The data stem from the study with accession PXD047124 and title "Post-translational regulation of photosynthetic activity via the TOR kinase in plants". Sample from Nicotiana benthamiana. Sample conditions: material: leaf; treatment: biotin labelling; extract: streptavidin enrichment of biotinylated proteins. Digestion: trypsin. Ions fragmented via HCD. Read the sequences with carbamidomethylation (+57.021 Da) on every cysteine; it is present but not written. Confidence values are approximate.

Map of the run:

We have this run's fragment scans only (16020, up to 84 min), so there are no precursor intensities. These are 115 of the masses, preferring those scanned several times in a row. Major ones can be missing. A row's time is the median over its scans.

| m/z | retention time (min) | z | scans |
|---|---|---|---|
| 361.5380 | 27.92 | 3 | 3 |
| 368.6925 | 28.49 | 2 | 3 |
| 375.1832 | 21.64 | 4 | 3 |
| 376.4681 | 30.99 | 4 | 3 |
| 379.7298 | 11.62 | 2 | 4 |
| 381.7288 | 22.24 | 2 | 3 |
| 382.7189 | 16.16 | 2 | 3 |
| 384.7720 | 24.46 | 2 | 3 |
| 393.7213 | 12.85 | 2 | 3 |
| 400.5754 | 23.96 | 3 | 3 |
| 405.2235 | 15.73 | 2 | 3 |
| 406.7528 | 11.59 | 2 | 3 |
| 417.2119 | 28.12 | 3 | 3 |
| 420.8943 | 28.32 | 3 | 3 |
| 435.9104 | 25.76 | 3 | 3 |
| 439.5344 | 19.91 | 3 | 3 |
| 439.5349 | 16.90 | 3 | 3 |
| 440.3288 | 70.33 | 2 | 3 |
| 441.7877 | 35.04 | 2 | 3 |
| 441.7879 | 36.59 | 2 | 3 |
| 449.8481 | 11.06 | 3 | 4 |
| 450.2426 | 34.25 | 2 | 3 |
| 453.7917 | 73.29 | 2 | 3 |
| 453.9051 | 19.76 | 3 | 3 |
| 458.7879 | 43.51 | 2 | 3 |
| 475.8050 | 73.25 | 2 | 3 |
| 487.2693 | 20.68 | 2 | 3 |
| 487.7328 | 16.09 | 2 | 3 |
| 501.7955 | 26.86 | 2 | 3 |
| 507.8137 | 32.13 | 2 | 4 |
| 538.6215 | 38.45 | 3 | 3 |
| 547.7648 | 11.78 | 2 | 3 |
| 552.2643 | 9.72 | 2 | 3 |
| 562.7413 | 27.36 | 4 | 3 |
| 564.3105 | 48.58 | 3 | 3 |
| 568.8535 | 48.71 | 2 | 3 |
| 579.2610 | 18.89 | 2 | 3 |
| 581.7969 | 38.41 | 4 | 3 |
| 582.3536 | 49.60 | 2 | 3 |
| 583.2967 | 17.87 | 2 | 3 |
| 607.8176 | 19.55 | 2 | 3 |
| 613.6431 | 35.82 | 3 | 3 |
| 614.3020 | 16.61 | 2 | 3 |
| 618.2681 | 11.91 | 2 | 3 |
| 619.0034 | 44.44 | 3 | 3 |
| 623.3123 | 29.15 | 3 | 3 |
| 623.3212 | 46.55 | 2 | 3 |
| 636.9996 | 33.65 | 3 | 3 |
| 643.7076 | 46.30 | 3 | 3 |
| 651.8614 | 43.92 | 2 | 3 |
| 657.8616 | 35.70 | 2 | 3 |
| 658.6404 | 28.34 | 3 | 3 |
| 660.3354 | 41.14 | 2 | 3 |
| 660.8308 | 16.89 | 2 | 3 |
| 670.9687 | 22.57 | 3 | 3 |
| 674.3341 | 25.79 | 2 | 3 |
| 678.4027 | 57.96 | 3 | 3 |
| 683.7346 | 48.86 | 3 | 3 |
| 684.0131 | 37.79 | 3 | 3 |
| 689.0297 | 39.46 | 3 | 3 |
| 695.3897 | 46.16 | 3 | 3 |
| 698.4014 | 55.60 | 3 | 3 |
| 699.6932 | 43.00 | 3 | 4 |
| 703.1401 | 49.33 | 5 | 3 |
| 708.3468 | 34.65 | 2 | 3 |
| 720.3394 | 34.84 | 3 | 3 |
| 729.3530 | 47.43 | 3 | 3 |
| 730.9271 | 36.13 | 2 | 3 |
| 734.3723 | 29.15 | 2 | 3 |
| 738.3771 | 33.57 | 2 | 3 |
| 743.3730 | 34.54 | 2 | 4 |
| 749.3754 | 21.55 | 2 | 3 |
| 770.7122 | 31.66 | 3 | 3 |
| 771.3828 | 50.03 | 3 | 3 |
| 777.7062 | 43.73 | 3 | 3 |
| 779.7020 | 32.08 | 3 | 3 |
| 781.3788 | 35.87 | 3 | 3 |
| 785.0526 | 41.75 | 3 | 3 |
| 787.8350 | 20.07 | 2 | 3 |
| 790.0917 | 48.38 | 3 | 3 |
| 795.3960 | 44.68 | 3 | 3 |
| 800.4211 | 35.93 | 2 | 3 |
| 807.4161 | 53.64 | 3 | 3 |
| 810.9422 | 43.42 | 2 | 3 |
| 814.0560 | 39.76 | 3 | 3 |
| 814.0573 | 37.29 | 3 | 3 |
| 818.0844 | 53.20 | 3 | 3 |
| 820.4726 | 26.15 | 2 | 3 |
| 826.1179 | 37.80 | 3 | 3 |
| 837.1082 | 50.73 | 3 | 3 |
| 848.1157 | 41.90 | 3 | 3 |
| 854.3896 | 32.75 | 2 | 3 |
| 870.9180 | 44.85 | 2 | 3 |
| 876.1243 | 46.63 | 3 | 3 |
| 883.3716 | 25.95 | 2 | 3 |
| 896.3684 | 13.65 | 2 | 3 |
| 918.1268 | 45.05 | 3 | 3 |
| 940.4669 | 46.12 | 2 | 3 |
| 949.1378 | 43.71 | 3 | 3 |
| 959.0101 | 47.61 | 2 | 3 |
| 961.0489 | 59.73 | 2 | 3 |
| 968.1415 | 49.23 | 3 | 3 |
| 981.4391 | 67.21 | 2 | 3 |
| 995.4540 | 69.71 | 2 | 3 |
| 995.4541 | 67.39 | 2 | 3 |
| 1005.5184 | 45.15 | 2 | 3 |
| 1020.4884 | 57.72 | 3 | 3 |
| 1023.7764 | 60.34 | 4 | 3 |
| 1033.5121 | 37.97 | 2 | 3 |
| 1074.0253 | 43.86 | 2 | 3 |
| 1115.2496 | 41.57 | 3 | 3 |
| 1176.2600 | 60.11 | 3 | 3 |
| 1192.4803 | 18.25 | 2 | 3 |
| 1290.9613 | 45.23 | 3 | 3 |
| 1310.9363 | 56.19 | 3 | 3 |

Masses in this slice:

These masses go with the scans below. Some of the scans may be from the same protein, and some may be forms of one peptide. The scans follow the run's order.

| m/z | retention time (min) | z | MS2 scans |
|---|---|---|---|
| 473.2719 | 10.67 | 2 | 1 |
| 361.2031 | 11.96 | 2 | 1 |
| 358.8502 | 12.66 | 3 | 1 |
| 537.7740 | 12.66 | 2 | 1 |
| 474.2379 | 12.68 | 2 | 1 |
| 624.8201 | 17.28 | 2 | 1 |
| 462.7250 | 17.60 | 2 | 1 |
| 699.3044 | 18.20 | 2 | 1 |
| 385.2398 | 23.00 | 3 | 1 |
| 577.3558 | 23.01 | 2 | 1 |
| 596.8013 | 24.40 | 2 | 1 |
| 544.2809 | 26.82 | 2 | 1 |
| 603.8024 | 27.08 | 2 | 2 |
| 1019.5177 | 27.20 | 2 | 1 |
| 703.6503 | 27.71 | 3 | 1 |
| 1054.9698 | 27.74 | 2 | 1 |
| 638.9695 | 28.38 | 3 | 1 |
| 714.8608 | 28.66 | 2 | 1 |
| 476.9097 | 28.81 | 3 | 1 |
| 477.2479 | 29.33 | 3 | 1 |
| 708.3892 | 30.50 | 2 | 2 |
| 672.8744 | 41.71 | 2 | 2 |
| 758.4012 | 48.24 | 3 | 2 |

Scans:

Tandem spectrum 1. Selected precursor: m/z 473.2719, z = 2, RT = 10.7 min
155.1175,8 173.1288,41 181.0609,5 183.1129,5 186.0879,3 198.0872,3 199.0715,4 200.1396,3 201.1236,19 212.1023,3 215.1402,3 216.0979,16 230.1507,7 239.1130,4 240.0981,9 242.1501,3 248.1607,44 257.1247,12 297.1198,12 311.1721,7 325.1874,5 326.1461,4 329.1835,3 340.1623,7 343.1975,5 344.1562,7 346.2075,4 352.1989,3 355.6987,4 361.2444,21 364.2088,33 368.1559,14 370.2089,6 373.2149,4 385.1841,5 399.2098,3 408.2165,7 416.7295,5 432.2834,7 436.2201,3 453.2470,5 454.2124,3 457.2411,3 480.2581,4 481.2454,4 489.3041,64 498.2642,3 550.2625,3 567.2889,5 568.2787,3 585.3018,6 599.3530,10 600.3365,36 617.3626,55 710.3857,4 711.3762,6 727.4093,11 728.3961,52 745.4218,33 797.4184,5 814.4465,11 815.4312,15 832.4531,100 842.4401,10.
Shortlist:
  LSQQGAITK - 99%
From: Plasma membrane ATPase (LOC104244523, A0A1U7YHG3, Nicotiana sylvestris)
Explained peaks: y2 248.1607, y3 361.2444, y4 432.2834, y5 489.3041, y6 617.3626, y7 745.4218, y7++ 373.2149, y8 832.4531, y8++ 416.7295, b2 201.1236, b3 329.1835, b4 457.2411, b6 585.3018, y2-H2O 230.1507, y6-H2O 599.3530, y6-NH3 600.3365, y7-H2O 727.4093, y7-NH3 728.3961, y7-H2O++ 364.2088, y8-H2O 814.4465, y8-NH3 815.4312, y8-NH3++ 408.2165, b2-H2O 183.1129, b3-H2O 311.1721, b6-H2O 567.2889, b6-NH3 568.2787, a2 173.1288, internal QG 186.0879, internal SQ-H2O 198.0872, internal IT 215.1402, internal SQ 216.0979, internal GAI 242.1501, internal QQ 257.1247, internal SQQ-H2O 326.1461, internal GAIT 343.1975, internal SQQ 344.1562, internal QGAI 370.2089, internal QQGA 385.1841

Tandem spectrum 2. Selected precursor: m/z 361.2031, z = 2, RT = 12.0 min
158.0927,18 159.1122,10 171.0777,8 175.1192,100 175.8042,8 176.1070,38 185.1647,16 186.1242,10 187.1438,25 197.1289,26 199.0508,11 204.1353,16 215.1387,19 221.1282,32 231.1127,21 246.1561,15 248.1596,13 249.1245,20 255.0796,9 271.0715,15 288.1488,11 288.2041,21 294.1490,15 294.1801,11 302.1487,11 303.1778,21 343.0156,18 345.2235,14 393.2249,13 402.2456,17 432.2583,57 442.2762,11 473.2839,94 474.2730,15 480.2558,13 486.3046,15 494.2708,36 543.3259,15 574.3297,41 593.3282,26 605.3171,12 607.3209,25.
Shortlist:
  FTAVGAR - 99%
From: ATP-dependent zinc metalloprotease FTSH, chloroplastic (LOC104219263, A0A1U7W0P9, Nicotiana sylvestris)
Explained peaks: y1 175.1192, y2 246.1561, y3 303.1778, y4 402.2456, y5 473.2839, y6 574.3297, b2 249.1245, y1-NH3 158.0927, b2-H2O 231.1127, b3-H2O 302.1487, a2 221.1282

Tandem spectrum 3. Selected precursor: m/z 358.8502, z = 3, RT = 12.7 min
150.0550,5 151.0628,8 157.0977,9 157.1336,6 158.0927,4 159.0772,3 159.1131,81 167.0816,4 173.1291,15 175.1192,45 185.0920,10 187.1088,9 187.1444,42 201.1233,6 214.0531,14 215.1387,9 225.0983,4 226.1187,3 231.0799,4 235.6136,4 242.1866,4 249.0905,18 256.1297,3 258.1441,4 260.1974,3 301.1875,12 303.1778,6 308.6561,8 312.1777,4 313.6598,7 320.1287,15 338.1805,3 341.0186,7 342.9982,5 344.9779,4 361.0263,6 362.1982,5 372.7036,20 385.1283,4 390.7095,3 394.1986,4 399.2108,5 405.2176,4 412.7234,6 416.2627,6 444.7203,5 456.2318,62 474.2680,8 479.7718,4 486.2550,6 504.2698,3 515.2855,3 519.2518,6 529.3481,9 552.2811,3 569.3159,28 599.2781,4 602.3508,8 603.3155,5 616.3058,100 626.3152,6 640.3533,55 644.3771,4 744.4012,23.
Shortlist:
  SVTM[Oxidation]AIGSHR - 99%
From: Plasma membrane ATPase (LOC104244523, A0A1U7YHG3, Nicotiana sylvestris)
Explained peaks: y1 175.1192, y2 312.1777, y3 399.2108, y4 456.2318, y5 569.3159, y6 640.3533, y7++ 394.1986, y8++ 444.7203, b2 187.1088, y1-NH3 158.0927, y7-CH4SO++ 362.1982, y8-CH4SO++ 412.7234, a2 159.1131, internal IGS 258.1441, internal TM[Oxidation]A 320.1287

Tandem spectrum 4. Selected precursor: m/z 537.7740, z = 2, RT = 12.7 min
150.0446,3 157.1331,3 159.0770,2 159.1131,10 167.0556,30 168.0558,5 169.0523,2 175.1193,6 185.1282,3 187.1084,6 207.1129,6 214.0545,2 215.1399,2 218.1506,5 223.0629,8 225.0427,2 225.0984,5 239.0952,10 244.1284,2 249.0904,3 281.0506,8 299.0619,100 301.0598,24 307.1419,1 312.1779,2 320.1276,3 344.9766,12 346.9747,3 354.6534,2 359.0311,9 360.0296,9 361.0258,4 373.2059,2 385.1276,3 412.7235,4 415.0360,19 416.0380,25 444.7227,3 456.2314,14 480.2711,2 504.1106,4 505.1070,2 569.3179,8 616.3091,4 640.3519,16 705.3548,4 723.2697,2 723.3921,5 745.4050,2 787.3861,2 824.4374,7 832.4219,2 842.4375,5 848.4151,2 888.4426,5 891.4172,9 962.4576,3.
Same neutral mass as scan 3, in a different charge state and at about the same time. Shared peaks include that scan's b2, y1, y2, y4, y5, y6 and y8++.
Shortlist:
  SVTM[Oxidation]AIGSHR - 99%
From: Plasma membrane ATPase (LOC104244523, A0A1U7YHG3, Nicotiana sylvestris)
Explained peaks: y1 175.1193, y2 312.1779, y4 456.2314, y5 569.3179, y6 640.3519, y7 787.3861, y8 888.4426, y8++ 444.7227, b2 187.1084, y7-CH4SO 723.3921, y8-CH4SO 824.4374, y8-CH4SO++ 412.7235, a2 159.1131

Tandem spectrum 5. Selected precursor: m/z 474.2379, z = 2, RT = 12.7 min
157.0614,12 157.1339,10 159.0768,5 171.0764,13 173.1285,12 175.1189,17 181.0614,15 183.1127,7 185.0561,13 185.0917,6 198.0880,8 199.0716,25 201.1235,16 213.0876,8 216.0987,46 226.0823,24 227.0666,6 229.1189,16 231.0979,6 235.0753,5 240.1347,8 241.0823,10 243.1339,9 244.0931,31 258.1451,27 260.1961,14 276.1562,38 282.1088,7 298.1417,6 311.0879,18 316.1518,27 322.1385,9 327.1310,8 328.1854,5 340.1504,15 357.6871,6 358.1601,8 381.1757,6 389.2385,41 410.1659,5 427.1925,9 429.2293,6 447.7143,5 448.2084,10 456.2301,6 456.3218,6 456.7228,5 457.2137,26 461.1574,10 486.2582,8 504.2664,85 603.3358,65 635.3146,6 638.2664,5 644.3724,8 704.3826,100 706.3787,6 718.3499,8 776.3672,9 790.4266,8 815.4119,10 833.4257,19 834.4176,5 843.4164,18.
Shortlist:
  NETVDLEK - 99%
From: Plasma membrane ATPase (LOC104244523, A0A1U7YHG3, Nicotiana sylvestris)
Explained peaks: y2 276.1562, y3 389.2385, y4 504.2664, y5 603.3358, y6 704.3826, y7 833.4257, b2 244.0931, y2-H2O 258.1451, y4-H2O 486.2582, y7-H2O 815.4119, b2-H2O 226.0823, b2-NH3 227.0666, b3-H2O 327.1310, a2 216.0987, internal TV-CO 173.1285, internal TV-H2O 183.1127, internal TV 201.1235, internal ET-H2O 213.0876, internal DL 229.1189, internal ET 231.0979, internal LE 243.1339, internal TVD-H2O 298.1417, internal TVD 316.1518, internal VDL 328.1854, internal DLE-H2O 340.1504, internal DLE 358.1601

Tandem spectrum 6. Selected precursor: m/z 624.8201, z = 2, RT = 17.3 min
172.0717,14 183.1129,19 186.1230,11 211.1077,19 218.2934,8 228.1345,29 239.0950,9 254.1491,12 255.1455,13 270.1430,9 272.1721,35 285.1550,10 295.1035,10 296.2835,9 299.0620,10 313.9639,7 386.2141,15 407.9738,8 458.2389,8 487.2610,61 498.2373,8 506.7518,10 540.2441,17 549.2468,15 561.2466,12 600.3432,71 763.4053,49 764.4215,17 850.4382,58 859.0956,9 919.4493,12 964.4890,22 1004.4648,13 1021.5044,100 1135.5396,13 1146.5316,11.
Shortlist:
  LNGNSYITNPR - 99%
From: Protein disulfide-isomerase 5-3-like (LOC104212963, A0A1U7V2M5, Nicotiana sylvestris)
Explained peaks: y2 272.1721, y3 386.2141, y4 487.2610, y5 600.3432, y6 763.4053, y7 850.4382, y8 964.4890, y9 1021.5044, y10 1135.5396, b2 228.1345, b3 285.1550, y2-NH3 255.1455, y9-NH3 1004.4648, b2-NH3 211.1077, internal NG 172.0717

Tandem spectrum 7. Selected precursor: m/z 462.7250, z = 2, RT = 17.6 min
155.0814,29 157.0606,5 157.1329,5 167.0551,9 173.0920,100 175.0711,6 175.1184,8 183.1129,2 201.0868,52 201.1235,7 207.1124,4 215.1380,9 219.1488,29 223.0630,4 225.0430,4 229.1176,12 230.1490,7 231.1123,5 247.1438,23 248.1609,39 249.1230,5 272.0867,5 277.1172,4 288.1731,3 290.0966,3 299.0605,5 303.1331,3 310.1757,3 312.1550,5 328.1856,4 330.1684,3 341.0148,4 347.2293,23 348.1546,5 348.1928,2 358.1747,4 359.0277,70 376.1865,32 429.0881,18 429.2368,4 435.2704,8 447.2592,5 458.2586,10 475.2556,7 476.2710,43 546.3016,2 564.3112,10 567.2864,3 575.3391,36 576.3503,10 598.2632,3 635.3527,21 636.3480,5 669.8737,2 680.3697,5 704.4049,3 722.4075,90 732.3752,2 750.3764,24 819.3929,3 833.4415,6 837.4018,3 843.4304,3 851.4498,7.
Shortlist:
  SSDAEFLR - 90%
From: Protein disulfide-isomerase 5-3-like (LOC104212963, A0A1U7V2M5, Nicotiana sylvestris)
Explained peaks: y1 175.1184, y3 435.2704, y4 564.3112, y5 635.3527, y6 750.3764, y7 837.4018, b2 175.0711, b3 290.0966, y4-H2O 546.3016, y7-H2O 819.3929, b2-H2O 157.0606, b3-H2O 272.0867

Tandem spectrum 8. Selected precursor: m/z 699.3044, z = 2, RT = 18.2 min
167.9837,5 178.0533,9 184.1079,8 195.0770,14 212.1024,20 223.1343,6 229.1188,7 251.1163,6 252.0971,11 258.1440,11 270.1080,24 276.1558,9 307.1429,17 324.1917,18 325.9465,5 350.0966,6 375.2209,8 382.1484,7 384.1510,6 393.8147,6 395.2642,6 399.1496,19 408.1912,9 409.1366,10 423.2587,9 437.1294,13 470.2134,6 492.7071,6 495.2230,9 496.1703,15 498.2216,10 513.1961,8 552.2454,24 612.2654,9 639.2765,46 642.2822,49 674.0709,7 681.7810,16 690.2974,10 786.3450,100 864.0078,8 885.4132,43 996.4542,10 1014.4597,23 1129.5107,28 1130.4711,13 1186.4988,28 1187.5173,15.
Shortlist:
  NPGDEVFSGSTCK - 99%
From: Plasma membrane ATPase (LOC104244523, A0A1U7YHG3, Nicotiana sylvestris)
Explained peaks: y2 307.1429, y3 408.1912, y4 495.2230, y5 552.2454, y6 639.2765, y7 786.3450, y8 885.4132, y9 1014.4597, y11 1186.4988, y12++ 642.2822, b2 212.1024, b4 384.1510, b5 513.1961, b6 612.2654, y9-H2O 996.4542, b2-NH3 195.0770, b3-H2O 251.1163, b3-NH3 252.0971, b5-NH3 496.1703, a2 184.1079, p-H2O++ 690.2974, internal EV 229.1188, internal PGD 270.1080, internal PGDE 399.1496, internal PGDEV 498.2216

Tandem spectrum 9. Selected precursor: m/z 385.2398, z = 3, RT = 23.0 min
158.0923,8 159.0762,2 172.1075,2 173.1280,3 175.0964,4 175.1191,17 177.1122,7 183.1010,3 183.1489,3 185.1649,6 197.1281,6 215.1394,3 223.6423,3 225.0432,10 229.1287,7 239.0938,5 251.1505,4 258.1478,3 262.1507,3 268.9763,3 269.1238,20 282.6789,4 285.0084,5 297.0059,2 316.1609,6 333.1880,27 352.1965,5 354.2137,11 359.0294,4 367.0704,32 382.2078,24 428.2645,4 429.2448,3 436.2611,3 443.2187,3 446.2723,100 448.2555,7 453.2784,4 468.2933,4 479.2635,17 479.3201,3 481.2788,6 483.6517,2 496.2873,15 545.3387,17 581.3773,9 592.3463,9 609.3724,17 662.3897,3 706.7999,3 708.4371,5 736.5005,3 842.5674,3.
Shortlist:
  KVPGNLVISAR - 99%
From: Protein disulfide-isomerase 5-3-like (LOC104212963, A0A1U7V2M5, Nicotiana sylvestris)
Explained peaks: y1 175.1191, y3 333.1880, y4 446.2723, y4++ 223.6423, y5 545.3387, b5 496.2873, b6 609.3724, b7 708.4371, y1-NH3 158.0923, y2-NH3 229.1287, y3-NH3 316.1609, y4-H2O 428.2645, y4-NH3 429.2448, b5-NH3 479.2635, b6-NH3 592.3463, a5 468.2933, a6 581.3773, internal SA 159.0762, internal VP 197.1281, internal PGN 269.1238, internal PGNL 382.2078, internal PGNLV 481.2788

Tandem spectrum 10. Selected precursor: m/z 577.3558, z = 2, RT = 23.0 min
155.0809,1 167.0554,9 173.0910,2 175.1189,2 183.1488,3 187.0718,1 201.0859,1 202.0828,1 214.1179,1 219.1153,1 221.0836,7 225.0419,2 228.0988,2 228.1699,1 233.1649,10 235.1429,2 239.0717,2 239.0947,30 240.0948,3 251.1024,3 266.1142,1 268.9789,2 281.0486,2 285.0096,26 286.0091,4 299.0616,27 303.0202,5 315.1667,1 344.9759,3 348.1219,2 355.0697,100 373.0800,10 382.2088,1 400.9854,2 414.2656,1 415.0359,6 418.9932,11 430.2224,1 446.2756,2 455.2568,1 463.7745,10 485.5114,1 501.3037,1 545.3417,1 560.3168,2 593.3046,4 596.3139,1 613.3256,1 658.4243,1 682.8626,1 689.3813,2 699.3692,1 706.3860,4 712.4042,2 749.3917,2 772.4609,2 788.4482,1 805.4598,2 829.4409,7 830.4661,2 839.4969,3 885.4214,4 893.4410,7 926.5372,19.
Same neutral mass as scan 9, in a different charge state and at about the same time. The peaks in common include scan 9's y1, y4 and y5.
Shortlist:
  KVPGNLVISAR - 90%
From: Protein disulfide-isomerase 5-3-like (LOC104212963, A0A1U7V2M5, Nicotiana sylvestris)
Explained peaks: y1 175.1189, y4 446.2756, y5 545.3417, y6 658.4243, y7 772.4609, y9 926.5372, y9++ 463.7745, b2 228.1699, y9-NH3++ 455.2568

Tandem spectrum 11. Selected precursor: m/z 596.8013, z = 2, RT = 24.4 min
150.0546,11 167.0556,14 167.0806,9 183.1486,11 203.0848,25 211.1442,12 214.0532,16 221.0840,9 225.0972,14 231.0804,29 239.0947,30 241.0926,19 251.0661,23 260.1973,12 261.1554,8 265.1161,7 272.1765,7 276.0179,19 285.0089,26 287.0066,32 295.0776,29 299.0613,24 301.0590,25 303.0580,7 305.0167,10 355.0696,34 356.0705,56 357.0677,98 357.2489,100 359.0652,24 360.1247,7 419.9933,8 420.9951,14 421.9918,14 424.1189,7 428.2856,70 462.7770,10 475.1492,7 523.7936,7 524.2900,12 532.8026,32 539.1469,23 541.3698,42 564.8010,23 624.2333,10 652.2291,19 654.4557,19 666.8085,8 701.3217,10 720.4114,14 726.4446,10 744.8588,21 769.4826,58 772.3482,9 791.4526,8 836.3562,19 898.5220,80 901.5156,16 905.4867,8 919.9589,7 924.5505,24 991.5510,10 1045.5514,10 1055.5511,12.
Shortlist:
  M[Oxidation]M[Oxidation]EDLIAPIK - 99%
From: Protein disulfide-isomerase 5-3-like (LOC104212963, A0A1U7V2M5, Nicotiana sylvestris)
Explained peaks: y2 260.1973, y3 357.2489, y4 428.2856, y5 541.3698, y6 654.4557, y7 769.4826, y8 898.5220, y9 1045.5514, b2 295.0776, b3 424.1189, b4 539.1469, b5 652.2291, b7 836.3562, b2-CH4SO 231.0804, b3-CH4SO 360.1247, b4-CH4SO 475.1492, b7-CH4SO 772.3482, a5 624.2333, p-CH4SO++ 564.8010

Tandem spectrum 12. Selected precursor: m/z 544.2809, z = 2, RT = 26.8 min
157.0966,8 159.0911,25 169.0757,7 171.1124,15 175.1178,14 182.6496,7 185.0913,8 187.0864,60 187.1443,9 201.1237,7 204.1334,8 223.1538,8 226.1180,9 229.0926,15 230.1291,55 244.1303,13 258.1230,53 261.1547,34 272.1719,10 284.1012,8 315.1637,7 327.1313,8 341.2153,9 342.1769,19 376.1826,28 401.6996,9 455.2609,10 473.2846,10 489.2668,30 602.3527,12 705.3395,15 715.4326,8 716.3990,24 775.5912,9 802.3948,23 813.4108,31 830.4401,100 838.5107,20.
Shortlist:
  AWNNLLDNK - 99%
From: Plasma membrane ATPase (LOC104244523, A0A1U7YHG3, Nicotiana sylvestris)
Explained peaks: y2 261.1547, y3 376.1826, y4 489.2668, y5 602.3527, y6 716.3990, y7 830.4401, b2 258.1230, y2-NH3 244.1303, y7-NH3 813.4108, a2 230.1291, internal NN 229.0926, internal NNL 342.1769, internal NNLL 455.2609, W immonium 159.0911

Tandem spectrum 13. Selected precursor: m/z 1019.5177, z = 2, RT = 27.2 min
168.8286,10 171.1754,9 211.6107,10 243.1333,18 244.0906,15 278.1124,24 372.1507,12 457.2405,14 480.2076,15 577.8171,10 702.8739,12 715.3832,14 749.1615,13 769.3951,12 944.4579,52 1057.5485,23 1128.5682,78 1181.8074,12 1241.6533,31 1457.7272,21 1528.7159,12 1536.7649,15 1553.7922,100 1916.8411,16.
Shortlist:
  IGANEPSQLAINDNANGLAR - 90%
From: Fructose-bisphosphate aldolase (LOC104227610, A0A1U7WHR5, Nicotiana sylvestris)
Explained peaks: y7 715.3832, y9 944.4579, y10 1057.5485, y11 1128.5682, y12 1241.6533, y15 1553.7922, y15-NH3 1536.7649, internal NE 244.0906, internal GANE 372.1507

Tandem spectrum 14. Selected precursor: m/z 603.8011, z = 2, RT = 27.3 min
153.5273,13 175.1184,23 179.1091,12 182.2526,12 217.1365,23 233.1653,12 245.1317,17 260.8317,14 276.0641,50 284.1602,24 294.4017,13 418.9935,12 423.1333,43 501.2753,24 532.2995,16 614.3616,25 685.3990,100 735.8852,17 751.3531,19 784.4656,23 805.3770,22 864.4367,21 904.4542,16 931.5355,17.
Shortlist:
  CDFVALAASPR - 99%
From: Phenazine biosynthesis-like domain-containing protein 1 (LOC104242294, A0A1U7XXJ7, Nicotiana sylvestris)
Explained peaks: y1 175.1184, y5 501.2753, y6 614.3616, y7 685.3990, y8 784.4656, y9 931.5355, b2 276.0641, b3 423.1333

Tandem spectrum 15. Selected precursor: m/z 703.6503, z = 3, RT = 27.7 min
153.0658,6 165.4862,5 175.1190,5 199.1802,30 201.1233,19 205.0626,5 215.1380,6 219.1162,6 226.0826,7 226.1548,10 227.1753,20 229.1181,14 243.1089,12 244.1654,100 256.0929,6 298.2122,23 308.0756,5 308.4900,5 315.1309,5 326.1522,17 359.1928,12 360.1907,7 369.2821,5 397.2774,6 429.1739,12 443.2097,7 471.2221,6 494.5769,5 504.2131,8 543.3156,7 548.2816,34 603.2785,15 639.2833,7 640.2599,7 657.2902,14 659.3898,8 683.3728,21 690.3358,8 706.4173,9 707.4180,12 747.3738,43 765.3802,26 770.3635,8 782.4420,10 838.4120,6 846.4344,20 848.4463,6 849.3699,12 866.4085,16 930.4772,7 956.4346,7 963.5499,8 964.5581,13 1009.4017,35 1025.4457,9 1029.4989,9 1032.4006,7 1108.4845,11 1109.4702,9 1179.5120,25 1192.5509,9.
Shortlist:
  VENQDAIDACM[Oxidation]VGM[Oxidation]LADPK - 99%
From: Plasma membrane ATPase (LOC104244523, A0A1U7YHG3, Nicotiana sylvestris)
Explained peaks: y2 244.1654, y3 359.1928, y5 543.3156, y6 690.3358, y7 747.3738, y8 846.4344, b2 229.1181, b4 471.2221, b6 657.2902, b7 770.3635, b9 956.4346, y2-H2O 226.1548, y7-CH4SO 683.3728, y8-CH4SO 782.4420, b6-H2O 639.2833, b6-NH3 640.2599, a2 201.1233, internal QDA 315.1309, internal NQDA 429.1739
Likely co-fragmented peptide: IIAVCADDPEFR [z=2] - y1 175.1190, b2 227.1753, b3 298.2122, y4 548.2816, y7 849.3699, y8 1009.4017, y10 1179.5120

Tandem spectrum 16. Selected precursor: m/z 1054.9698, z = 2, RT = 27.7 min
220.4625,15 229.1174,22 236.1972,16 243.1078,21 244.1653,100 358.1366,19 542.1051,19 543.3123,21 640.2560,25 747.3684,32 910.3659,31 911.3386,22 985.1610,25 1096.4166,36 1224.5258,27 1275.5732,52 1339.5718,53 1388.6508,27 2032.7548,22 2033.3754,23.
Same neutral mass as scan 15, at another charge and at about the same time. Shared peaks include scan 15's b2, y2, y5 and y7.
Shortlist:
  VENQDAIDACM[Oxidation]VGM[Oxidation]LADPK - 90%
From: Plasma membrane ATPase (LOC104244523, A0A1U7YHG3, Nicotiana sylvestris)
Explained peaks: y2 244.1653, y5 543.3123, y7 747.3684, y12 1339.5718, b2 229.1174, y12-CH4SO 1275.5732, y13-CH4SO 1388.6508, b6-NH3 640.2560, internal NQ 243.1078, internal NQD 358.1366

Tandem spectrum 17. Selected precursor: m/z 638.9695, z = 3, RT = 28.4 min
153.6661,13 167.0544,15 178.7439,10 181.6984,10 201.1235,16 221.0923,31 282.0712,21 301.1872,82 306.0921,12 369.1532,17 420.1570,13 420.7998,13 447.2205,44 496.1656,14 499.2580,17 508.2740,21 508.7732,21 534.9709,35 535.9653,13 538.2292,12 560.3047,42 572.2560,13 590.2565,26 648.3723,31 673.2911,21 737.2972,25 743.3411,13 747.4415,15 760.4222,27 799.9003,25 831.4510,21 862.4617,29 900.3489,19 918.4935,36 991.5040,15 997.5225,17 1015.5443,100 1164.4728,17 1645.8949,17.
Shortlist:
  LGM[Oxidation]GTNM[Oxidation]YPSASLLGQDK - 90%
From: Plasma membrane ATPase (LOC104244523, A0A1U7YHG3, Nicotiana sylvestris)
Explained peaks: y4 447.2205, y5 560.3047, y7 760.4222, y8 831.4510, y9 918.4935, y10 1015.5443, y10++ 508.2740, b6 590.2565, b7 737.2972, b8 900.3489, y10-H2O 997.5225, b6-H2O 572.2560, internal SL 201.1235, internal M[Oxidation]GTN 420.1570, y10++ isotope 508.7732

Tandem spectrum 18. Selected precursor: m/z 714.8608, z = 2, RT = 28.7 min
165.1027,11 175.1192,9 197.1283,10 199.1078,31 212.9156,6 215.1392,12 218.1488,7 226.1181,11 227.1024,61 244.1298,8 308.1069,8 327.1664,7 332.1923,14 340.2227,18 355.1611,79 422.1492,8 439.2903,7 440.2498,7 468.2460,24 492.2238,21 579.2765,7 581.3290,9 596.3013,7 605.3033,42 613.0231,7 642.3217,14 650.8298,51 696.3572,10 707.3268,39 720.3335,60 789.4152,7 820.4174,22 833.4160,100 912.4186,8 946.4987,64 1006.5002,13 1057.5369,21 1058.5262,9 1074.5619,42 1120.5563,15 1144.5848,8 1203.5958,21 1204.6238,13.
Shortlist:
  GAPEQILDLCNAK - 99%
From: Plasma membrane ATPase (LOC104244523, A0A1U7YHG3, Nicotiana sylvestris)
Explained peaks: y2 218.1488, y3 332.1923, y4 492.2238, y5 605.3033, y6 720.3335, y7 833.4160, y8 946.4987, y9 1074.5619, y10 1203.5958, y11++ 650.8298, b3 226.1181, b4 355.1611, b6 596.3013, y9-NH3 1057.5369, y11-NH3++ 642.3217, b6-NH3 579.2765, a4 327.1664, internal PE-CO 199.1078, internal PE 227.1024, internal PEQI 468.2460, internal PEQIL 581.3290, internal PEQILD 696.3572

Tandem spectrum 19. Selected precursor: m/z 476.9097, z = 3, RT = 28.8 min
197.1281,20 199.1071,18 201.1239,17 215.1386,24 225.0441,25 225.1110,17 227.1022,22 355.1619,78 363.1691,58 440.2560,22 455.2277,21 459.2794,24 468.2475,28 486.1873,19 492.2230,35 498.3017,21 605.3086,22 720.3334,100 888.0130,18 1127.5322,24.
The same neutral mass as scan 18, in a different charge state and at about the same time. Shared peaks include that scan's b4, y4, y5 and y6.
Shortlist:
  GAPEQILDLCNAK - 90%
From: Plasma membrane ATPase (LOC104244523, A0A1U7YHG3, Nicotiana sylvestris)
Explained peaks: y4 492.2230, y5 605.3086, y6 720.3334, b4 355.1619, y2-NH3 201.1239, internal PE-CO 199.1071, internal PE 227.1022, internal PEQI 468.2475

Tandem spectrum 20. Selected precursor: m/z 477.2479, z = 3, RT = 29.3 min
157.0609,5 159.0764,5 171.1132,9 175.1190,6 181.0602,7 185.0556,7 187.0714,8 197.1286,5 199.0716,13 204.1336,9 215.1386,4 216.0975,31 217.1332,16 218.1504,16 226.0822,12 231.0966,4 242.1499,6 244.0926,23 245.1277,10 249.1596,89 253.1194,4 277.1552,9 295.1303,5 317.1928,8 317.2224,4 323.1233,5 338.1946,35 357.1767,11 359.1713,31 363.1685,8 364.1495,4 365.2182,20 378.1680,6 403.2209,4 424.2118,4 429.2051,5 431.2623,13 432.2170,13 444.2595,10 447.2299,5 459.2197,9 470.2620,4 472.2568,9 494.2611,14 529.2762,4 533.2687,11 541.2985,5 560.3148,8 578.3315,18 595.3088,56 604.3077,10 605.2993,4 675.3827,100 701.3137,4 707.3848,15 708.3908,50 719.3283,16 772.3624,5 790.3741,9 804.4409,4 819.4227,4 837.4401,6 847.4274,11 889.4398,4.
Shortlist:
  ADIGIAVADATDAAR - 90%
From: Plasma membrane ATPase (LOC104244523, A0A1U7YHG3, Nicotiana sylvestris)
Explained peaks: y1 175.1190, y3 317.1928, y4 432.2170, y5 533.2687, y6 604.3077, y7 719.3283, y8 790.3741, y9 889.4398, b2 187.0714, b4 357.1767, b5 470.2620, b6 541.2985, y7-H2O 701.3137, y8-H2O 772.3624, a2 159.0764

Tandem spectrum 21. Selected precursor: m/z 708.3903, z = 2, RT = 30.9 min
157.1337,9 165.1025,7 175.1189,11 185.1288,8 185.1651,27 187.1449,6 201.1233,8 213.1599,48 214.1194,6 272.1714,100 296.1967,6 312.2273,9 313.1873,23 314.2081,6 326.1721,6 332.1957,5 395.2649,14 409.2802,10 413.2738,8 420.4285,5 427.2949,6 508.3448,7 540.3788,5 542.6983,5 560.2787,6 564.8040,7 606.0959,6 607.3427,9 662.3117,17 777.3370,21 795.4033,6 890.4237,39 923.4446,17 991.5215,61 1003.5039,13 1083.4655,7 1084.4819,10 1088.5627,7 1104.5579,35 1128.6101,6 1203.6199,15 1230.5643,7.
Shortlist:
  VLVTILDTSSDPR - 75%
  another sequence or form - 25%
Explained peaks: y1 175.1189, y2 272.1714, y6 662.3117, y7 777.3370, y8 890.4237, y9 1003.5039, y10 1104.5579, y11 1203.6199, b2 213.1599, b3 312.2273, b4 413.2738, b4-H2O 395.2649, b5-H2O 508.3448, a2 185.1651, internal VT 201.1233, internal LVT-H2O 296.1967, internal LVT 314.2081

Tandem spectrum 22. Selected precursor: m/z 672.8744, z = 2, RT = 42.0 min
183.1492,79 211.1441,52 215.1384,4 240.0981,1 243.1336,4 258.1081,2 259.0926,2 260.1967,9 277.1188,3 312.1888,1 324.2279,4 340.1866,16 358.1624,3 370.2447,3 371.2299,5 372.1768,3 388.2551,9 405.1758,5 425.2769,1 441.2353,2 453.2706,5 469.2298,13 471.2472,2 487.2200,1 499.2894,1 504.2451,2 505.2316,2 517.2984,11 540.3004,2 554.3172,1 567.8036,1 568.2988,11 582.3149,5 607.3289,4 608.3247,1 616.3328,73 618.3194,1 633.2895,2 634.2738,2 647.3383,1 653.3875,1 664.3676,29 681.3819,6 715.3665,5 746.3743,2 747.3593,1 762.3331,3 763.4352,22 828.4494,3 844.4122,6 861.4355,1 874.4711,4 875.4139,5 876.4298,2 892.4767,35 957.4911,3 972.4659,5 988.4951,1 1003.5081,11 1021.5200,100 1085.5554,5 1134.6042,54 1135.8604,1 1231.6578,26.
Shortlist:
  IPIEEVFEQLK - 99%
From: Plasma membrane ATPase (LOC104244523, A0A1U7YHG3, Nicotiana sylvestris)
Explained peaks: y2 260.1967, y3 388.2551, y4 517.2984, y5 664.3676, y6 763.4352, y7 892.4767, y8 1021.5200, y9 1134.6042, y9++ 567.8036, y10 1231.6578, y10++ 616.3328, b2 211.1441, b3 324.2279, b4 453.2706, b5 582.3149, b6 681.3819, b7 828.4494, b8 957.4911, b9 1085.5554, y3-H2O 370.2447, y3-NH3 371.2299, y4-H2O 499.2894, y5-NH3 647.3383, y7-H2O 874.4711, y8-H2O 1003.5081, y10-H2O++ 607.3289, a2 183.1492, a4 425.2769, a5 554.3172, a6 653.3875, internal IE-CO 215.1384, internal EQ-H2O 240.0981, internal IE 243.1336, internal EQ 258.1081, internal EE 259.0926, internal FE 277.1188, internal PIE 340.1866, internal EEV 358.1624, internal IEE 372.1768, internal FEQ 405.1758, internal PIEE 469.2298, internal IEEV 471.2472, internal VFEQ 504.2451, internal EEVF 505.2316, internal PIEEV 568.2988, internal PIEEVF 715.3665

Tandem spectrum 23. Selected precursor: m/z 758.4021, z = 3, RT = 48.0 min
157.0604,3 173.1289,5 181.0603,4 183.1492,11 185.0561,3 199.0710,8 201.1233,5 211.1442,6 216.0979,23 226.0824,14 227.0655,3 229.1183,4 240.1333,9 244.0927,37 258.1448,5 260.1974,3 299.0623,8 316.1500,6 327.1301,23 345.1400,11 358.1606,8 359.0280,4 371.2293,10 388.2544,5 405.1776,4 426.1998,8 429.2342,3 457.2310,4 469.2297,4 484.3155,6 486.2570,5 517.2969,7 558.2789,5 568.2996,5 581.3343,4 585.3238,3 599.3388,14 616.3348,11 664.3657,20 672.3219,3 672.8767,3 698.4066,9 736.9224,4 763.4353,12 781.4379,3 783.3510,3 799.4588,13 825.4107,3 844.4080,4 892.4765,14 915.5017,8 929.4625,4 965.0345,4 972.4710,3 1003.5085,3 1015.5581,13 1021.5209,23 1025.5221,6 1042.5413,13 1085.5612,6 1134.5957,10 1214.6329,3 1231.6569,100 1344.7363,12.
Relative to scan 22, the neutral mass is about 928.45 Da heavier. The peaks in common include that scan's y4, y5, y6, y7, y8, y9, y10 and y10++.
Shortlist:
  NETVDLEKIPIEEVFEQLK - 99%
From: Plasma membrane ATPase (LOC104244523, A0A1U7YHG3, Nicotiana sylvestris)
Explained peaks: y2 260.1974, y3 388.2544, y4 517.2969, y5 664.3657, y6 763.4353, y7 892.4765, y8 1021.5209, y9 1134.5957, y10 1231.6569, y10++ 616.3348, y11 1344.7363, y11++ 672.8767, y12++ 736.9224, y15++ 915.5017, y16++ 965.0345, y17++ 1015.5581, b2 244.0927, b3 345.1400, b6 672.3219, b8 929.4625, b9 1042.5413, y3-NH3 371.2293, y8-H2O 1003.5085, y10-NH3 1214.6329, b2-H2O 226.0824, b2-NH3 227.0655, b3-H2O 327.1301, b4-H2O 426.1998, b7-H2O 783.3510, b9-NH3 1025.5221, a2 216.0979, internal TV-CO 173.1289, internal IP-CO 183.1492, internal TV 201.1233, internal IP 211.1442, internal DL 229.1183, internal EK-H2O 240.1333, internal EK 258.1448, internal TVD 316.1500, internal DLE 358.1606, internal FEQ 405.1776, internal TVDL 429.2342, internal VDLE 457.2310, internal PIEE 469.2297, internal LEKI 484.3155, internal DLEK 486.2570, internal PIEEV 568.2996

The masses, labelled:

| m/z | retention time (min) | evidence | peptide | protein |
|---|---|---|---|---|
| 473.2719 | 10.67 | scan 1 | LSQQGAITK | Plasma membrane ATPase (A0A1U7YHG3) |
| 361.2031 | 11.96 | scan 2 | FTAVGAR | ATP-dependent zinc metalloprotease FTSH, chloroplastic (A0A1U7W0P9) |
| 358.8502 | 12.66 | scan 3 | SVTM[Oxidation]AIGSHR | Plasma membrane ATPase (A0A1U7YHG3) |
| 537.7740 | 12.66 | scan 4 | SVTM[Oxidation]AIGSHR | Plasma membrane ATPase (A0A1U7YHG3) |
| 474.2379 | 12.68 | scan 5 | NETVDLEK | Plasma membrane ATPase (A0A1U7YHG3) |
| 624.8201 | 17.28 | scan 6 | LNGNSYITNPR | Protein disulfide-isomerase 5-3-like (A0A1U7V2M5) |
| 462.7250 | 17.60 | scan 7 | SSDAEFLR | Protein disulfide-isomerase 5-3-like (A0A1U7V2M5) |
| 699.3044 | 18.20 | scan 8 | NPGDEVFSGSTCK | Plasma membrane ATPase (A0A1U7YHG3) |
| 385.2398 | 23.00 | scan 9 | KVPGNLVISAR | Protein disulfide-isomerase 5-3-like (A0A1U7V2M5) |
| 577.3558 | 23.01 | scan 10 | KVPGNLVISAR | Protein disulfide-isomerase 5-3-like (A0A1U7V2M5) |
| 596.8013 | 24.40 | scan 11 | M[Oxidation]M[Oxidation]EDLIAPIK | Protein disulfide-isomerase 5-3-like (A0A1U7V2M5) |
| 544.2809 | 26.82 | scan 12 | AWNNLLDNK | Plasma membrane ATPase (A0A1U7YHG3) |
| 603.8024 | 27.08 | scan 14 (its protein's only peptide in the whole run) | CDFVALAASPR | Phenazine biosynthesis-like domain-containing protein 1 (A0A1U7XXJ7) (rests on one peptide) |
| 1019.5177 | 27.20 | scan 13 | IGANEPSQLAINDNANGLAR | Fructose-bisphosphate aldolase (A0A1U7WHR5) |
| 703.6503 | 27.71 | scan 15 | VENQDAIDACM[Oxidation]VGM[Oxidation]LADPK | Plasma membrane ATPase (A0A1U7YHG3) |
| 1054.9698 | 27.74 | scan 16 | VENQDAIDACM[Oxidation]VGM[Oxidation]LADPK | Plasma membrane ATPase (A0A1U7YHG3) |
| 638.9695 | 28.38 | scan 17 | LGM[Oxidation]GTNM[Oxidation]YPSASLLGQDK | Plasma membrane ATPase (A0A1U7YHG3) |
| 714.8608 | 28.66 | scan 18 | GAPEQILDLCNAK | Plasma membrane ATPase (A0A1U7YHG3) |
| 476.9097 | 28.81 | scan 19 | GAPEQILDLCNAK | Plasma membrane ATPase (A0A1U7YHG3) |
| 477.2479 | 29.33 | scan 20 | ADIGIAVADATDAAR | Plasma membrane ATPase (A0A1U7YHG3) |
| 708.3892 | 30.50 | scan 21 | VLVTILDTSSDPR (uncertain) | - |
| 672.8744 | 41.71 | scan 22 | IPIEEVFEQLK | Plasma membrane ATPase (A0A1U7YHG3) |
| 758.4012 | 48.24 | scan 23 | NETVDLEKIPIEEVFEQLK | Plasma membrane ATPase (A0A1U7YHG3) |

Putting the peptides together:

- Scans 1, 3, 4, 5, 8, 12, 15, 16, 17, 18, 19, 20, 22 and 23: 11 peptides of Plasma membrane ATPase (LOC104244523, A0A1U7YHG3, Nicotiana sylvestris). These scans cover residues 12-30, 194-206, 297-315, 371-389, 427-439, 528-545, 602-616 and 852-860 of its 952 residues.
- Scans 6, 7, 9, 10 and 11: 4 peptides of Protein disulfide-isomerase 5-3-like (LOC104212963, A0A1U7V2M5, Nicotiana sylvestris). These scans cover residues 63-70, 257-266, 305-315 and 363-373 of its 481 residues.